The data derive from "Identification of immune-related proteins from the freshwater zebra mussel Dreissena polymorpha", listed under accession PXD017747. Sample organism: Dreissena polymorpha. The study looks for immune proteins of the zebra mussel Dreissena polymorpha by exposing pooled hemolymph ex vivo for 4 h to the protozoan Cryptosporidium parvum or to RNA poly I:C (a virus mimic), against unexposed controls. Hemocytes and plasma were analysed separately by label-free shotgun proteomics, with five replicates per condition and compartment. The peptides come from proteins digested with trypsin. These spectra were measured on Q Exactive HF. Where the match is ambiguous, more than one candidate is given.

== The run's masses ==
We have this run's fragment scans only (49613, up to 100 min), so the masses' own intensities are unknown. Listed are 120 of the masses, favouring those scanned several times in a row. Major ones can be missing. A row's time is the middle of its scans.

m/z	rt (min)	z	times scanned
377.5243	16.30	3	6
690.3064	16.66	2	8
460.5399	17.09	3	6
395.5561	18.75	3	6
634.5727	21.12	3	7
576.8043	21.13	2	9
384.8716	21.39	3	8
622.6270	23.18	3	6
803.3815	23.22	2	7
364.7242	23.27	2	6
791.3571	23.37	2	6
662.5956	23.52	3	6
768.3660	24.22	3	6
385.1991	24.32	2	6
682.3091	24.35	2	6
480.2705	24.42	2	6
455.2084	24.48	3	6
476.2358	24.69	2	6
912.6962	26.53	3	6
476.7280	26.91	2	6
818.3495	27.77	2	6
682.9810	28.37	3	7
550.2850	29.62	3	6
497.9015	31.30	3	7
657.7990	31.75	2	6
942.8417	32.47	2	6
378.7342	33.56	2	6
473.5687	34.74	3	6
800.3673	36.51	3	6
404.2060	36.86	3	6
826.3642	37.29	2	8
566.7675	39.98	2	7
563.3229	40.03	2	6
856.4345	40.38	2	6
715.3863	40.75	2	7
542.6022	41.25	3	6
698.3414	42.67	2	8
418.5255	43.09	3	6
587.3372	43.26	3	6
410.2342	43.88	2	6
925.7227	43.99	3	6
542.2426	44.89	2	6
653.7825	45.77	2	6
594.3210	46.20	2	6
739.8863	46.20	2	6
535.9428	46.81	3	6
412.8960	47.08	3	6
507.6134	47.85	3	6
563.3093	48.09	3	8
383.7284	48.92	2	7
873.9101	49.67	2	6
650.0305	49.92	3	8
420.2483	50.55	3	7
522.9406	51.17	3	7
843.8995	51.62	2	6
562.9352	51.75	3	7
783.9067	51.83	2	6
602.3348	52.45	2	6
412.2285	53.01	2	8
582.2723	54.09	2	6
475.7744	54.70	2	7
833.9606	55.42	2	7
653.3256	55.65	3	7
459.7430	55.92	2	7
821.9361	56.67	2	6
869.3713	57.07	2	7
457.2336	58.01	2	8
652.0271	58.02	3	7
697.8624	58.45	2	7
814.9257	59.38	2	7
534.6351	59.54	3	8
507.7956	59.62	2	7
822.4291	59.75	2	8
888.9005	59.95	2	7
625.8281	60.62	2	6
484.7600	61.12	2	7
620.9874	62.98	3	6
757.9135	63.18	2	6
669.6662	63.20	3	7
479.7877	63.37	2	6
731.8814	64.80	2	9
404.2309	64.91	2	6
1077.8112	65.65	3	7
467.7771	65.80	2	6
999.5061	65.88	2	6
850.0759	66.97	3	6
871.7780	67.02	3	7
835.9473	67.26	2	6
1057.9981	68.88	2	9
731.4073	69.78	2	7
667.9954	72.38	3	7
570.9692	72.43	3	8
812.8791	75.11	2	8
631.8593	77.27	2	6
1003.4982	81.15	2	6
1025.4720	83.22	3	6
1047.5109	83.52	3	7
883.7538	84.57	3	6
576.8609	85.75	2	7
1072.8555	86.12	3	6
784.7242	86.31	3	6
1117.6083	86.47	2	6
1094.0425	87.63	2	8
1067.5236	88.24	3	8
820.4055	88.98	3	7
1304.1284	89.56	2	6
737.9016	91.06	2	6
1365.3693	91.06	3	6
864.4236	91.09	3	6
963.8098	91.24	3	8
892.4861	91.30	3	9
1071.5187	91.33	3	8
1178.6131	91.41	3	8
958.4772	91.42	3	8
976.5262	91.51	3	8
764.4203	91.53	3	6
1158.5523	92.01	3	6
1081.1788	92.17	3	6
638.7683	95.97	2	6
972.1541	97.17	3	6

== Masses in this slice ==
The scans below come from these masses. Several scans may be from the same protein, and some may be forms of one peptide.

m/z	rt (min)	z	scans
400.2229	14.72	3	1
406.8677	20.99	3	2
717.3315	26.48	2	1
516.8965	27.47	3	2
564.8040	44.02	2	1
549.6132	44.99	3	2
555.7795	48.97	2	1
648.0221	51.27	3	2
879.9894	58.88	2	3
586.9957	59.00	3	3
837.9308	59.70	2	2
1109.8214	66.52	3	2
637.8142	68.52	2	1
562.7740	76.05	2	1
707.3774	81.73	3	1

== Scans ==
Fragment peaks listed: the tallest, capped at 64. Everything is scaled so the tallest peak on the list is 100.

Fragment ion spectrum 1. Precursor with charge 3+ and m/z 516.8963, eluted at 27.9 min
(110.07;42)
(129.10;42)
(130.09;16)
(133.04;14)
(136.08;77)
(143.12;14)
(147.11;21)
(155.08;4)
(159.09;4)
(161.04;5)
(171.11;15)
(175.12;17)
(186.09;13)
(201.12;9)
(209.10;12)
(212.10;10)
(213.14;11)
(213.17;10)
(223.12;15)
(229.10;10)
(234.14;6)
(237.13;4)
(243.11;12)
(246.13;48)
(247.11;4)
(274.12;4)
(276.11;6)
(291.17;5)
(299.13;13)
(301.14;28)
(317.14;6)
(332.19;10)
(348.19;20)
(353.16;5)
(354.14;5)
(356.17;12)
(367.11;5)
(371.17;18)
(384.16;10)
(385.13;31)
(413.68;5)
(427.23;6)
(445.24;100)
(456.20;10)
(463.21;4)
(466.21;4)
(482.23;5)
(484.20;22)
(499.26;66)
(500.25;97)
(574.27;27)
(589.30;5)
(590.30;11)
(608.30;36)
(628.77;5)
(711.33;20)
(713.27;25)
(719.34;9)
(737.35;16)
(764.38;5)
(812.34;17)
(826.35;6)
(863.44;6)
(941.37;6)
Ranked matches:
1. C[Carbamidomethyl]IEGYVDHGGNNGR via the M+1 peak [probable, 85%]
2. anything else [unlikely, 15%]
Source protein: Uncharacterized protein (DPMN_153806, A0A9D4FQK8)
Annotation: 136.08 -> immonium Y; 246.13 -> a2; 110.07 -> immonium H; 574.27 -> y6; 711.33 -> y7; 175.12 -> y1; 133.04 -> a1; 356.17 -> y7^2; 826.35 -> y8; 628.77 -> y12-18^2; 413.68 -> y8^2; 463.21 -> y9^2; 274.12 -> b2

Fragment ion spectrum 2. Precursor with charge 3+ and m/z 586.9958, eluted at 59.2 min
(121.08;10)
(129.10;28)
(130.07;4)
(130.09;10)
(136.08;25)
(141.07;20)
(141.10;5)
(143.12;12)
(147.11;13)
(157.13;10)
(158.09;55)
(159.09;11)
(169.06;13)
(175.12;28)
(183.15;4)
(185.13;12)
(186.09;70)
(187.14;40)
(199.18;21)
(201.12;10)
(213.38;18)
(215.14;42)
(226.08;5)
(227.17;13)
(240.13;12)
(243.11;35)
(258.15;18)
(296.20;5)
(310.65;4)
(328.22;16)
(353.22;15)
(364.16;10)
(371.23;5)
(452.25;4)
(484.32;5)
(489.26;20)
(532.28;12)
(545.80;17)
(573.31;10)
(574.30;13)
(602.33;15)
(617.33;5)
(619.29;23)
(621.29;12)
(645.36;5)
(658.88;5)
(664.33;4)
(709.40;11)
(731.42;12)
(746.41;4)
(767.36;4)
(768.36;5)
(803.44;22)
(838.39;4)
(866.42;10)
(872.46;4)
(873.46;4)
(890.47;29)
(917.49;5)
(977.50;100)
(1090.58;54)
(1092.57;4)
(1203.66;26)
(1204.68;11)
Ranked matches:
1. NAGVTLLISSGTLNKDR [likely, 75%]
2. anything else [unlikely, 25%]
Annotation: 977.50 -> y9; 186.09 -> b2; 158.09 -> a2; 1090.58 -> y10; 215.14 -> internal TL; 187.14 -> internal TL-28; 243.11 -> b3; 890.47 -> y8; 175.12 -> y1; 1203.66 -> y11; 803.44 -> y7; 199.18 -> internal LL-28; 489.26 -> y9^2; 258.15 -> internal GVT; 545.80 -> y10^2; 328.22 -> internal TLL; 602.33 -> y11^2; 169.06 -> b2-17; 227.17 -> internal LL; 240.13 -> internal GVT-18; 532.28 -> y4; 709.40 -> y13^2; 201.12 -> internal VT; 371.23 -> internal GVTL; 645.36 -> y5; 226.08 -> b3-17; 658.88 -> y12^2; 873.46 -> y8-18 iso1; 746.41 -> y6; 872.46 -> y8-18

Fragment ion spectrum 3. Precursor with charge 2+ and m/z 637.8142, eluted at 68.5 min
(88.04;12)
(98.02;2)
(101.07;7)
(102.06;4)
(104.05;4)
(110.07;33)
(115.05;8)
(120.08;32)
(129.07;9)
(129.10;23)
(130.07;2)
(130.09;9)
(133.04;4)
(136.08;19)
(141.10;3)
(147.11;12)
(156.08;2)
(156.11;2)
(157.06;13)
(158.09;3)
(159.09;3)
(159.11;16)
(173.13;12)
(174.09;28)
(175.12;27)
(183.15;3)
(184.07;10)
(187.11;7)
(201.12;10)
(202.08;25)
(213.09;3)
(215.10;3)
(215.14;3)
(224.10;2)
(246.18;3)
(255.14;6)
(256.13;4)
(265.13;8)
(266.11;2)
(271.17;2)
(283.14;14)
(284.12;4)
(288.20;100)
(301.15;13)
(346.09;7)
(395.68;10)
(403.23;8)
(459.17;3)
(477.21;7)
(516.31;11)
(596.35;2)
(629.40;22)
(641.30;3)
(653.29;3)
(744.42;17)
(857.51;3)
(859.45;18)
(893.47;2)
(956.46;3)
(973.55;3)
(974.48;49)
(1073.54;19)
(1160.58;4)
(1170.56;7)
Ranked matches:
1. NSVDDDILDIR [confident, 99%]
Source protein: Fibrinogen C-terminal domain-containing protein (DPMN_186126, A0A9D4DLQ6)
Annotation: 288.20 -> y2; 974.48 -> y8; 174.09 -> a2; 175.12 -> y1; 202.08 -> b2; 629.40 -> y5; 1073.54 -> y9; 859.45 -> y7; 744.42 -> y6; 159.11 -> internal SV-28; 283.14 -> b3-18; 301.15 -> b3; 88.04 -> immonium D; 516.31 -> y4; 184.07 -> b2-18; 403.23 -> y3; 346.09 -> internal DDD; 187.11 -> internal SV; 1160.58 -> y10; 284.12 -> b3-17; 215.10 -> internal VD; 956.46 -> y8-18; 158.09 -> y1-17; 459.17 -> internal DDDI; 271.17 -> y2-17

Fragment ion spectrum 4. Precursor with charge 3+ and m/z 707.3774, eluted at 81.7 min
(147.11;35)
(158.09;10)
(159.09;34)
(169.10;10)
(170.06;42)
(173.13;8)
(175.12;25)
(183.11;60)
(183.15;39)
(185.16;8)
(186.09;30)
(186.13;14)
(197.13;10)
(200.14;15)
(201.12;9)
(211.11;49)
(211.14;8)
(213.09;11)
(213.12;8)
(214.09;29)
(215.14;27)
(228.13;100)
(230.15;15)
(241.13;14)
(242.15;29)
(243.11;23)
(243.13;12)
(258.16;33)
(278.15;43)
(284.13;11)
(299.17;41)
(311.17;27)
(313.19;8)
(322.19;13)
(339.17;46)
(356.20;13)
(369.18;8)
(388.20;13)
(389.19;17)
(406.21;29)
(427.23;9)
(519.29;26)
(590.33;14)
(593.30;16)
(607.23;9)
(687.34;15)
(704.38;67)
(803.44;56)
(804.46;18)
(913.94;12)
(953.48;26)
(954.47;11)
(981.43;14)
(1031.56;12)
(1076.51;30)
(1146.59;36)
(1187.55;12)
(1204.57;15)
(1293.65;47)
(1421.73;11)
Ranked matches:
1. LNAGIETKFDDIVNALQMK [probable, 90%]
Source protein: Fibrinogen C-terminal domain-containing protein (DPMN_186126, A0A9D4DLQ6)
Annotation: 228.13 -> b2; 704.38 -> y6; 803.44 -> y7; 211.11 -> b2-17; 1293.65 -> y11; 339.17 -> b4-17; 278.15 -> y2; 299.17 -> b3; 1146.59 -> y10; 147.11 -> y1; 186.09 -> internal NA; 406.21 -> y3; 242.15 -> internal LQ; 215.14 -> internal IE-28; 519.29 -> y4; 243.11 -> internal NAG; 389.19 -> y3-17; 230.15 -> internal TK; 1204.57 -> b11; 200.14 -> a2; 687.34 -> y6-17; 590.33 -> y5; 388.20 -> y3-18; 356.20 -> b4; 243.13 -> internal IE; 1031.56 -> y9; 1187.55 -> b11-17; 1421.73 -> y12; 158.09 -> internal NA-28; 427.23 -> internal NALQ; 313.19 -> internal ALQ

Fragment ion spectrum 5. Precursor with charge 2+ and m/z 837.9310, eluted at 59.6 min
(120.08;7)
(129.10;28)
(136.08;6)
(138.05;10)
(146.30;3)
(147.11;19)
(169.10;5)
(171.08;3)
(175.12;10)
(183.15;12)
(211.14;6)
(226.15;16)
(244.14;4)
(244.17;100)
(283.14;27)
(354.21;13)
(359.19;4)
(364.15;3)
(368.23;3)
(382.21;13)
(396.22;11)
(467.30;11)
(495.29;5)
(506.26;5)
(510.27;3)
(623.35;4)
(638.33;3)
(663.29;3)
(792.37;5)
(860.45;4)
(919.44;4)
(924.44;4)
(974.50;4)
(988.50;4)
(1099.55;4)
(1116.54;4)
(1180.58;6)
Ranked matches:
1. IPANVQQGM[Oxidation]TLFDPK [confident, 99%]
Source protein: Uncharacterized protein (DPMN_153806, A0A9D4FQK8)
Annotation: 244.17 -> y2; 129.10 -> y1-18; 283.14 -> internal PAN; 147.11 -> y1; 226.15 -> y2-18; 382.21 -> internal PANV; 183.15 -> a2; 396.22 -> b4; 467.30 -> a5; 120.08 -> immonium F; 1180.58 -> y10; 211.14 -> b2; 506.26 -> y4; 495.29 -> b5; 169.10 -> internal PA; 359.19 -> y3; 623.35 -> b6; 924.44 -> y8; 988.50 -> y9-64; 860.45 -> y8-64; 638.33 -> internal PANVQQ; 510.27 -> internal PANVQ

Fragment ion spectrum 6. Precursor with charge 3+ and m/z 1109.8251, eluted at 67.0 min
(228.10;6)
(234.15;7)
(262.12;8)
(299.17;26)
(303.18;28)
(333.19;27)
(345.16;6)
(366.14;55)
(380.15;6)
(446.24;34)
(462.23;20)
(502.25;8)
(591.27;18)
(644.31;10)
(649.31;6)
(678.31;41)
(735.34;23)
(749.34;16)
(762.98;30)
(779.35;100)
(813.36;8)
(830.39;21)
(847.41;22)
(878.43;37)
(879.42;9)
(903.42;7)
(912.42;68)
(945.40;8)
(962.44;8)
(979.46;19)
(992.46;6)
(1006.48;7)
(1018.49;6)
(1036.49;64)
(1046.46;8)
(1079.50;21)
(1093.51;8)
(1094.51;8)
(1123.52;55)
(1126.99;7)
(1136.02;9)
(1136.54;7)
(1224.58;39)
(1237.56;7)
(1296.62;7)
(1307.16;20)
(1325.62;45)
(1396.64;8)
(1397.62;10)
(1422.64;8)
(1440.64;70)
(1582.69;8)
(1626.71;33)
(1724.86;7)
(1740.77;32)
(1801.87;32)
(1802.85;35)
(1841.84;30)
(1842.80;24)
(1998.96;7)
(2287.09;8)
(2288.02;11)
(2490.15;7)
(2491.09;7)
Ranked matches: unassigned

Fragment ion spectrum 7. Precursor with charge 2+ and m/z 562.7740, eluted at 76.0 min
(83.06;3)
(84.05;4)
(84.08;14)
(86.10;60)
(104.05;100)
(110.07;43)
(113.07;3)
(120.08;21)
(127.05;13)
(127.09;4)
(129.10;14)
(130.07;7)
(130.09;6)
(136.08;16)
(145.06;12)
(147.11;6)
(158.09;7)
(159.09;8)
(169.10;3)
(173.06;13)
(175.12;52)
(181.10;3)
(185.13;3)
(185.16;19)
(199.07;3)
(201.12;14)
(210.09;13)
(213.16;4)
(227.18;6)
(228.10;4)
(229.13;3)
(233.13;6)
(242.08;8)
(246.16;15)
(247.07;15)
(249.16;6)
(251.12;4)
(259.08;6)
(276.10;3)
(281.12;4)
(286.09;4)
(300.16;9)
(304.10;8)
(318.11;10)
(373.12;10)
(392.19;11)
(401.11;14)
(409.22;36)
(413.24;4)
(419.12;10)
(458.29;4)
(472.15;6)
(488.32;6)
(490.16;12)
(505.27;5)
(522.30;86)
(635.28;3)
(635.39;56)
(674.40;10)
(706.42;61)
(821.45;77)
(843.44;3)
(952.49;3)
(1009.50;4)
Ranked matches:
1. N[Deamidated]GMDAILYAR [confident, 99%]
Source protein: Uncharacterized protein (DPMN_153806, A0A9D4FQK8)
Annotation: 104.05 -> immonium M; 522.30 -> y4; 821.45 -> y7; 706.42 -> y6; 86.10 -> immonium L/I; 635.39 -> y5; 175.12 -> y1; 409.22 -> y3; 136.08 -> immonium Y; 246.16 -> y2; 247.07 -> internal MD; 401.11 -> b4-18; 173.06 -> b2; 145.06 -> a2; 490.16 -> b5; 392.19 -> y3-17; 419.12 -> b4; 318.11 -> internal MDA; 300.16 -> internal DAI; 304.10 -> b3; 158.09 -> y1-17; 227.18 -> internal IL; 472.15 -> b5-18; 505.27 -> y4-17; 1009.50 -> y9; 286.09 -> b3-18; 413.24 -> internal DAIL; 185.13 -> internal AI; 276.10 -> a3; 952.49 -> y8; 229.13 -> y2-17

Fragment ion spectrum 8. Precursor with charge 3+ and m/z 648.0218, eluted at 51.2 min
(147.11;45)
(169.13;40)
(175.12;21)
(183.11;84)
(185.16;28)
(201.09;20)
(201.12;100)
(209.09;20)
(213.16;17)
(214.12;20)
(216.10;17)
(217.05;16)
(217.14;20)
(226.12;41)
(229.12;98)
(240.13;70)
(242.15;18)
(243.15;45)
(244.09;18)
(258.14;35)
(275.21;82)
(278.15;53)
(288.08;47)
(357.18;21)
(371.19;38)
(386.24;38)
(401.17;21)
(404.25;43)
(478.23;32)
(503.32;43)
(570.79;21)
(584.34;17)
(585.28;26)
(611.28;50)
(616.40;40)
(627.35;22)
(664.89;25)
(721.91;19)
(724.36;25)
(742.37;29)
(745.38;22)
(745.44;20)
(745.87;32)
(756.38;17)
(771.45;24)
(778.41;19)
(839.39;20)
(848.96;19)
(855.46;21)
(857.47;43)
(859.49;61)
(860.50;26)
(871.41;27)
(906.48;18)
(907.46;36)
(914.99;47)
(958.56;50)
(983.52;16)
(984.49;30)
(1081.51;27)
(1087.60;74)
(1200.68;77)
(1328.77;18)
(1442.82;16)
Ranked matches:
1. LDGDVNKLEVNELVEKK [confident, 99%]
Source protein: Fibrinogen C-terminal domain-containing protein (DPMN_186126, A0A9D4DLQ6)
Annotation: 201.12 -> a2; 229.12 -> b2; 275.21 -> y2; 1200.68 -> y10; 1087.60 -> y9; 859.49 -> y7; 958.56 -> y8; 914.99 -> y16^2; 288.08 -> internal DGD; 243.15 -> internal NK; 147.11 -> y1; 857.47 -> y15^2; 404.25 -> y3; 503.32 -> y4; 616.40 -> y5; 386.24 -> y3-18; 258.14 -> a3; 742.37 -> b7; 185.16 -> internal LV-28; 664.89 -> y11^2; 724.36 -> b7-18; 771.45 -> y13^2; 855.46 -> b8; 401.17 -> b4; 357.18 -> internal NEL; 214.12 -> internal VN; 721.91 -> y12^2; 848.96 -> y15-17^2; 1328.77 -> y11; 244.09 -> internal NE; 216.10 -> internal NE-28; 213.16 -> internal LV; 1442.82 -> y12

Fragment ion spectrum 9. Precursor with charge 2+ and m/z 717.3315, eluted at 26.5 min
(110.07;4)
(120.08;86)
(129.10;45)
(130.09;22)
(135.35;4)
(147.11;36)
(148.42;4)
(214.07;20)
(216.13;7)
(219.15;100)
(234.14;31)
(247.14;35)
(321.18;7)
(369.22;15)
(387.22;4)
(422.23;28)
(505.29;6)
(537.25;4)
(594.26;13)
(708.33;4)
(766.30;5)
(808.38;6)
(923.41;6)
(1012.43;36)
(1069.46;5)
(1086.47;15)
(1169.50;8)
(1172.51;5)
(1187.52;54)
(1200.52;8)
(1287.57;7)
Ranked matches:
1. FVTYDRDDTSSK [confident, 99%]
Source protein: Fibrinogen C-terminal domain-containing protein (DPMN_186126, A0A9D4DLQ6)
Annotation: 219.15 -> a2; 120.08 -> immonium F; 1187.52 -> y10; 129.10 -> y1-18; 1012.43 -> b8; 147.11 -> y1; 247.14 -> b2; 234.14 -> y2; 422.23 -> y4; 130.09 -> y1-17; 1086.47 -> y9; 594.26 -> y10^2; 1169.50 -> y10-18; 1200.52 -> b10; 1287.57 -> b11; 321.18 -> y3; 216.13 -> y2-18; 923.41 -> y8; 808.38 -> y7; 1069.46 -> y9-17; 708.33 -> p-18^2; 537.25 -> y5

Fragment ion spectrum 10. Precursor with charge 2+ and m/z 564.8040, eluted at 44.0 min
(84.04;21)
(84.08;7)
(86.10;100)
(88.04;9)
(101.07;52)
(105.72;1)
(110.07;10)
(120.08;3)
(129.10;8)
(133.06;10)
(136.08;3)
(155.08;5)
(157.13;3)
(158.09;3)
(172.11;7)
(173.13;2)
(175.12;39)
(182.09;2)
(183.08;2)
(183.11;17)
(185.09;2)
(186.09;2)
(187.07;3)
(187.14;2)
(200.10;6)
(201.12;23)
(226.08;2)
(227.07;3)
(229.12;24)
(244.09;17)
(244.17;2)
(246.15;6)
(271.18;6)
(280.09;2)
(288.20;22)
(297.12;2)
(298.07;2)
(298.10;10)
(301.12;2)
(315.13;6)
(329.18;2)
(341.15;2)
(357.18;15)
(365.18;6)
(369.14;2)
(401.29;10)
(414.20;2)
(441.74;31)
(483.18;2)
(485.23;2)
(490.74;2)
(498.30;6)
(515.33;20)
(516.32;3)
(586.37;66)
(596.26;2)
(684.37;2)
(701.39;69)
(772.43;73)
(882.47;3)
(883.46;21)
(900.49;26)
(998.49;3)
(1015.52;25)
Ranked matches:
1. LDQADANIIR [likely, 70%]
2. IDQADANIIR [unlikely, 25%]
Leucine and isoleucine cannot be told apart here.
Source protein: Fibrinogen C-terminal domain-containing protein (DPMN_186126, A0A9D4DLQ6)
Annotation under the best match: 86.10 -> immonium L/I; 772.43 -> y7; 701.39 -> y6; 586.37 -> y5; 101.07 -> immonium Q; 175.12 -> y1; 441.74 -> y8-18^2; 900.49 -> y8; 1015.52 -> y9; 229.12 -> b2; 201.12 -> a2; 288.20 -> y2; 883.46 -> y8-17; 84.04 -> immonium Q-17; 515.33 -> y4; 244.09 -> internal DQ; 357.18 -> b3; 401.29 -> y3; 88.04 -> immonium D; 172.11 -> internal QA-28; 200.10 -> internal QA; 271.18 -> y2-17; 498.30 -> y4-17; 315.13 -> internal DQA; 187.07 -> internal AD; 998.49 -> y9-17; 882.47 -> y8-18; 158.09 -> y1-17; 301.12 -> internal DAN; 186.09 -> internal AN; 684.37 -> y6-17; 414.20 -> internal DANI; 329.18 -> a3

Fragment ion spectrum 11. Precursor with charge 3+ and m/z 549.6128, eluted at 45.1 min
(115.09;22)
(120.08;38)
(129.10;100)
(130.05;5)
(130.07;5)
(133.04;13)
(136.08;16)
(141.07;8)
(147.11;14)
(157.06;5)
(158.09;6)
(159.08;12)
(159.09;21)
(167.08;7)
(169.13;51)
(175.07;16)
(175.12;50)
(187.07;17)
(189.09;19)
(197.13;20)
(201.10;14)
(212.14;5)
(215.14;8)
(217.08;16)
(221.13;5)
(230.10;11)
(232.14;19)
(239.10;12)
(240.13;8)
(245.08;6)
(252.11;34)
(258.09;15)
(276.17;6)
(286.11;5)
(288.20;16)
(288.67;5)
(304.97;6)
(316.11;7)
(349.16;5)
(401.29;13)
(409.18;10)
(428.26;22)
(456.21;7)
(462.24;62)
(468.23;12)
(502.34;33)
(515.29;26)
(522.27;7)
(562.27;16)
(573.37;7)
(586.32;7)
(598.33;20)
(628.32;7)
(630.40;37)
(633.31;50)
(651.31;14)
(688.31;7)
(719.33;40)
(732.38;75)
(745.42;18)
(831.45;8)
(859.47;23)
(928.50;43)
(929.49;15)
Ranked matches:
1. HNPLPC[Carbamidomethyl]PVVAQC[Carbamidomethyl]VR [confident, 99%]
Source protein: Uncharacterized protein (DPMN_153806, A0A9D4FQK8)
Annotation: 732.38 -> y6; 462.24 -> b4; 633.31 -> y5; 175.12 -> y1; 928.50 -> y8; 719.33 -> b6; 252.11 -> b2; 562.27 -> y4; 133.04 -> immonium C(cam); 468.23 -> internal PLPC[Carbamidomethyl]; 831.45 -> y7; 158.09 -> y1-17; 349.16 -> b3

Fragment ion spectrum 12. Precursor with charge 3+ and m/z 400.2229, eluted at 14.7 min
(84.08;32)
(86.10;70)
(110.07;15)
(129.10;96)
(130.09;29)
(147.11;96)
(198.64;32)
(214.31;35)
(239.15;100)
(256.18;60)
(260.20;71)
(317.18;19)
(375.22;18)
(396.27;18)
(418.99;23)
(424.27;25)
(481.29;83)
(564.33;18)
Ranked matches:
1. VRPAGTNQDIK [confident, 99%]
Source protein: Fibrinogen C-terminal domain-containing protein (DPMN_186126, A0A9D4DLQ6)
Annotation: 239.15 -> b2-17; 129.10 -> y1-18; 147.11 -> y1; 481.29 -> b5; 260.20 -> y2; 86.10 -> immonium L/I; 256.18 -> b2; 84.08 -> immonium K-17; 130.09 -> y1-17; 424.27 -> b4; 375.22 -> y3; 564.33 -> b6-18; 396.27 -> a4

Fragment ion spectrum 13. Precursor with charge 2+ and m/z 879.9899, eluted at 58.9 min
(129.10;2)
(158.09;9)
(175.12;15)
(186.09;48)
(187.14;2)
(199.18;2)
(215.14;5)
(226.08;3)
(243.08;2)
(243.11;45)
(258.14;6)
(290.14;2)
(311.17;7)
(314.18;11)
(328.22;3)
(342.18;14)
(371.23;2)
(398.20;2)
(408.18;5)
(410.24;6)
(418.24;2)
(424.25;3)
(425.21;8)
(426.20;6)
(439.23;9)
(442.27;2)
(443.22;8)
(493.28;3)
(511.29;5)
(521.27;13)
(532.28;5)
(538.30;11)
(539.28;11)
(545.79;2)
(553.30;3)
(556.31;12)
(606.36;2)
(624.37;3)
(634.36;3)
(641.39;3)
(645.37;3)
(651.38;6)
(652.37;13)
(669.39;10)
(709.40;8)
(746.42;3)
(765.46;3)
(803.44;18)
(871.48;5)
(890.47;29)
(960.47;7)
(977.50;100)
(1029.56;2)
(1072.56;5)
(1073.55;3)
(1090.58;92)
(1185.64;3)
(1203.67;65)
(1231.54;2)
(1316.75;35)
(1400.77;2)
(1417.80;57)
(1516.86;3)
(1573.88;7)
Ranked matches:
1. NAGVTLLISSGTLNKDR [likely, 75%]
2. anything else [unlikely, 25%]
Annotation: 977.50 -> y9; 1090.58 -> y10; 1203.67 -> y11; 1417.80 -> y13; 186.09 -> b2; 243.11 -> b3; 1316.75 -> y12; 890.47 -> y8; 803.44 -> y7; 175.12 -> y1; 342.18 -> b4; 652.37 -> b7-17; 556.31 -> b6; 314.18 -> a4; 539.28 -> b6-17; 538.30 -> b6-18; 669.39 -> b7; 158.09 -> a2; 443.22 -> b5; 425.21 -> b5-18; 709.40 -> y13^2; 960.47 -> y9-17; 1573.88 -> y15; 651.38 -> b7-18; 258.14 -> internal GVT; 426.20 -> b5-17; 1072.56 -> y10-18; 871.48 -> p-17^2; 215.14 -> internal TL; 532.28 -> y4; 226.08 -> b3-17; 1073.55 -> y10-17; 328.22 -> internal TLL; 645.37 -> y5; 1516.86 -> y14; 746.42 -> y6; 641.39 -> a7; 765.46 -> b8-17; 371.23 -> internal GVTL; 418.24 -> y3; 545.79 -> y10^2; 187.14 -> internal TL-28; 1400.77 -> y13-17; 290.14 -> y2

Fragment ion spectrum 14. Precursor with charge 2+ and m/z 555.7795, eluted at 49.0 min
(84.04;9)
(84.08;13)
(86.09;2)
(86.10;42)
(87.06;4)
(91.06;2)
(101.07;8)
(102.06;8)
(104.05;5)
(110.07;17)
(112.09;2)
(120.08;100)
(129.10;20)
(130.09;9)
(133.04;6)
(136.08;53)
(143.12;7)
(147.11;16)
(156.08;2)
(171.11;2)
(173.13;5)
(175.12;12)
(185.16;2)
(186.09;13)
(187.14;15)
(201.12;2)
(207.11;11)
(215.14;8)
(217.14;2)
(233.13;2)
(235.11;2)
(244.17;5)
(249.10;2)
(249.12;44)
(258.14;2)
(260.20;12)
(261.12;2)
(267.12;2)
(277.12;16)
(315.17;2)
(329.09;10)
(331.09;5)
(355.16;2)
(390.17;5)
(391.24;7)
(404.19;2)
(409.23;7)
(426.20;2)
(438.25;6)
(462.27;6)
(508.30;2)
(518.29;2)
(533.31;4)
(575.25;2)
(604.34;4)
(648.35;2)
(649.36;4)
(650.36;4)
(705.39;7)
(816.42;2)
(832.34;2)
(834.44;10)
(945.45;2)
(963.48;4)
Ranked matches:
1. FEETAAAMIK [confident, 99%]
Source protein: Fibrinogen C-terminal domain-containing protein (DPMN_186126, A0A9D4DLQ6)
Annotation: 120.08 -> immonium F; 249.12 -> a2; 86.10 -> immonium L/I; 129.10 -> y1-18; 277.12 -> b2; 147.11 -> y1; 84.08 -> immonium K-17; 260.20 -> y2; 834.44 -> y8; 130.09 -> y1-17; 84.04 -> immonium E-18; 102.06 -> immonium E; 391.24 -> y3; 705.39 -> y7; 462.27 -> y4; 104.05 -> immonium M; 604.34 -> y6; 533.31 -> y5; 963.48 -> y9; 816.42 -> y8-18; 315.17 -> internal TAAA

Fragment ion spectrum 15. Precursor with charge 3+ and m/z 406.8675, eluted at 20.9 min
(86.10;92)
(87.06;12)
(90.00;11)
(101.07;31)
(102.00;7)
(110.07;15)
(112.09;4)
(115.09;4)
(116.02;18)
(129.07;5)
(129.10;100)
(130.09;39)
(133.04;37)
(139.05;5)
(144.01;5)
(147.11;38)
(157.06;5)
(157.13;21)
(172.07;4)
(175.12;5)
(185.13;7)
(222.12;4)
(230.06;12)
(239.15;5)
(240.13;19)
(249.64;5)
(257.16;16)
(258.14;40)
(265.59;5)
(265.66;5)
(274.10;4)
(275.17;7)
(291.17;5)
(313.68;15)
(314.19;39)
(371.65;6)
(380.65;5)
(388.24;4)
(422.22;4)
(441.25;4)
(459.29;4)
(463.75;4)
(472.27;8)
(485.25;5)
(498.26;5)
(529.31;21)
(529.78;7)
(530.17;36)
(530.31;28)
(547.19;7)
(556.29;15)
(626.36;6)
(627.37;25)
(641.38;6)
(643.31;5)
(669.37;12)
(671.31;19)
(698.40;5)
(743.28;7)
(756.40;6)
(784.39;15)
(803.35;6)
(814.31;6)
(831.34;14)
Ranked matches:
1. C[Carbamidomethyl]DDRVNALQK [confident, 99%]
Source protein: Fibrinogen C-terminal domain-containing protein (DPMN_186126, A0A9D4DLQ6)
Annotation: 129.10 -> y1-18; 86.10 -> immonium L/I; 258.14 -> y2-17; 130.09 -> y1-17; 147.11 -> y1; 133.04 -> a1; 530.17 -> b4-17; 101.07 -> immonium Q; 257.16 -> y2-18; 831.34 -> b7; 87.06 -> immonium N; 472.27 -> y8^2; 743.28 -> b6-17; 547.19 -> b4; 275.17 -> y2; 529.78 -> y9^2; 814.31 -> b7-17; 803.35 -> a7; 371.65 -> b6-18^2; 485.25 -> internal DRVN; 265.59 -> b4-17^2; 380.65 -> b6^2; 459.29 -> y4; 112.09 -> immonium R-17; 463.75 -> y8-17^2; 274.10 -> b4^2

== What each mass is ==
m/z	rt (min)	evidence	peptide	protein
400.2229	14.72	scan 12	VRPAGTNQDIK	Fibrinogen C-terminal domain-containing protein (A0A9D4DLQ6)
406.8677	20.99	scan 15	C[Carbamidomethyl]DDRVNALQK	Fibrinogen C-terminal domain-containing protein (A0A9D4DLQ6)
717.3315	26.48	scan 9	FVTYDRDDTSSK	Fibrinogen C-terminal domain-containing protein (A0A9D4DLQ6)
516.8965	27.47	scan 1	C[Carbamidomethyl]IEGYVDHGGNNGR via the M+1 peak	Uncharacterized protein (A0A9D4FQK8)
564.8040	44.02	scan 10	LDQADANIIR (I or L uncertain)	Fibrinogen C-terminal domain-containing protein (A0A9D4DLQ6)
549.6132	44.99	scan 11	HNPLPC[Carbamidomethyl]PVVAQC[Carbamidomethyl]VR	Uncharacterized protein (A0A9D4FQK8)
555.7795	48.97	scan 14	FEETAAAMIK	Fibrinogen C-terminal domain-containing protein (A0A9D4DLQ6)
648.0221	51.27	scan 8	LDGDVNKLEVNELVEKK	Fibrinogen C-terminal domain-containing protein (A0A9D4DLQ6)
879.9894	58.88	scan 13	NAGVTLLISSGTLNKDR (uncertain)	-
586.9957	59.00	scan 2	NAGVTLLISSGTLNKDR (uncertain)	-
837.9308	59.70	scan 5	IPANVQQGM[Oxidation]TLFDPK	Uncharacterized protein (A0A9D4FQK8)
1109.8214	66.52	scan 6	unknown	-
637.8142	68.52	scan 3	NSVDDDILDIR	Fibrinogen C-terminal domain-containing protein (A0A9D4DLQ6)
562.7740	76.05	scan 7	N[Deamidated]GMDAILYAR	Uncharacterized protein (A0A9D4FQK8)
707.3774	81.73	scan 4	LNAGIETKFDDIVNALQMK	Fibrinogen C-terminal domain-containing protein (A0A9D4DLQ6)

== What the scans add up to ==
- Scans 1, 5, 7 and 11: 4 peptides of Uncharacterized protein (DPMN_153806, A0A9D4FQK8). These scans cover residues 40-49, 77-91, 258-271 and 453-466 of its 486 residues.
- Scans 3, 4, 8, 9, 10, 12, 14 and 15: 8 peptides of Fibrinogen C-terminal domain-containing protein (DPMN_186126, A0A9D4DLQ6). These scans cover residues 40-50, 141-169, 204-230, 254-263, 464-474 and 587-598 of its 658 residues.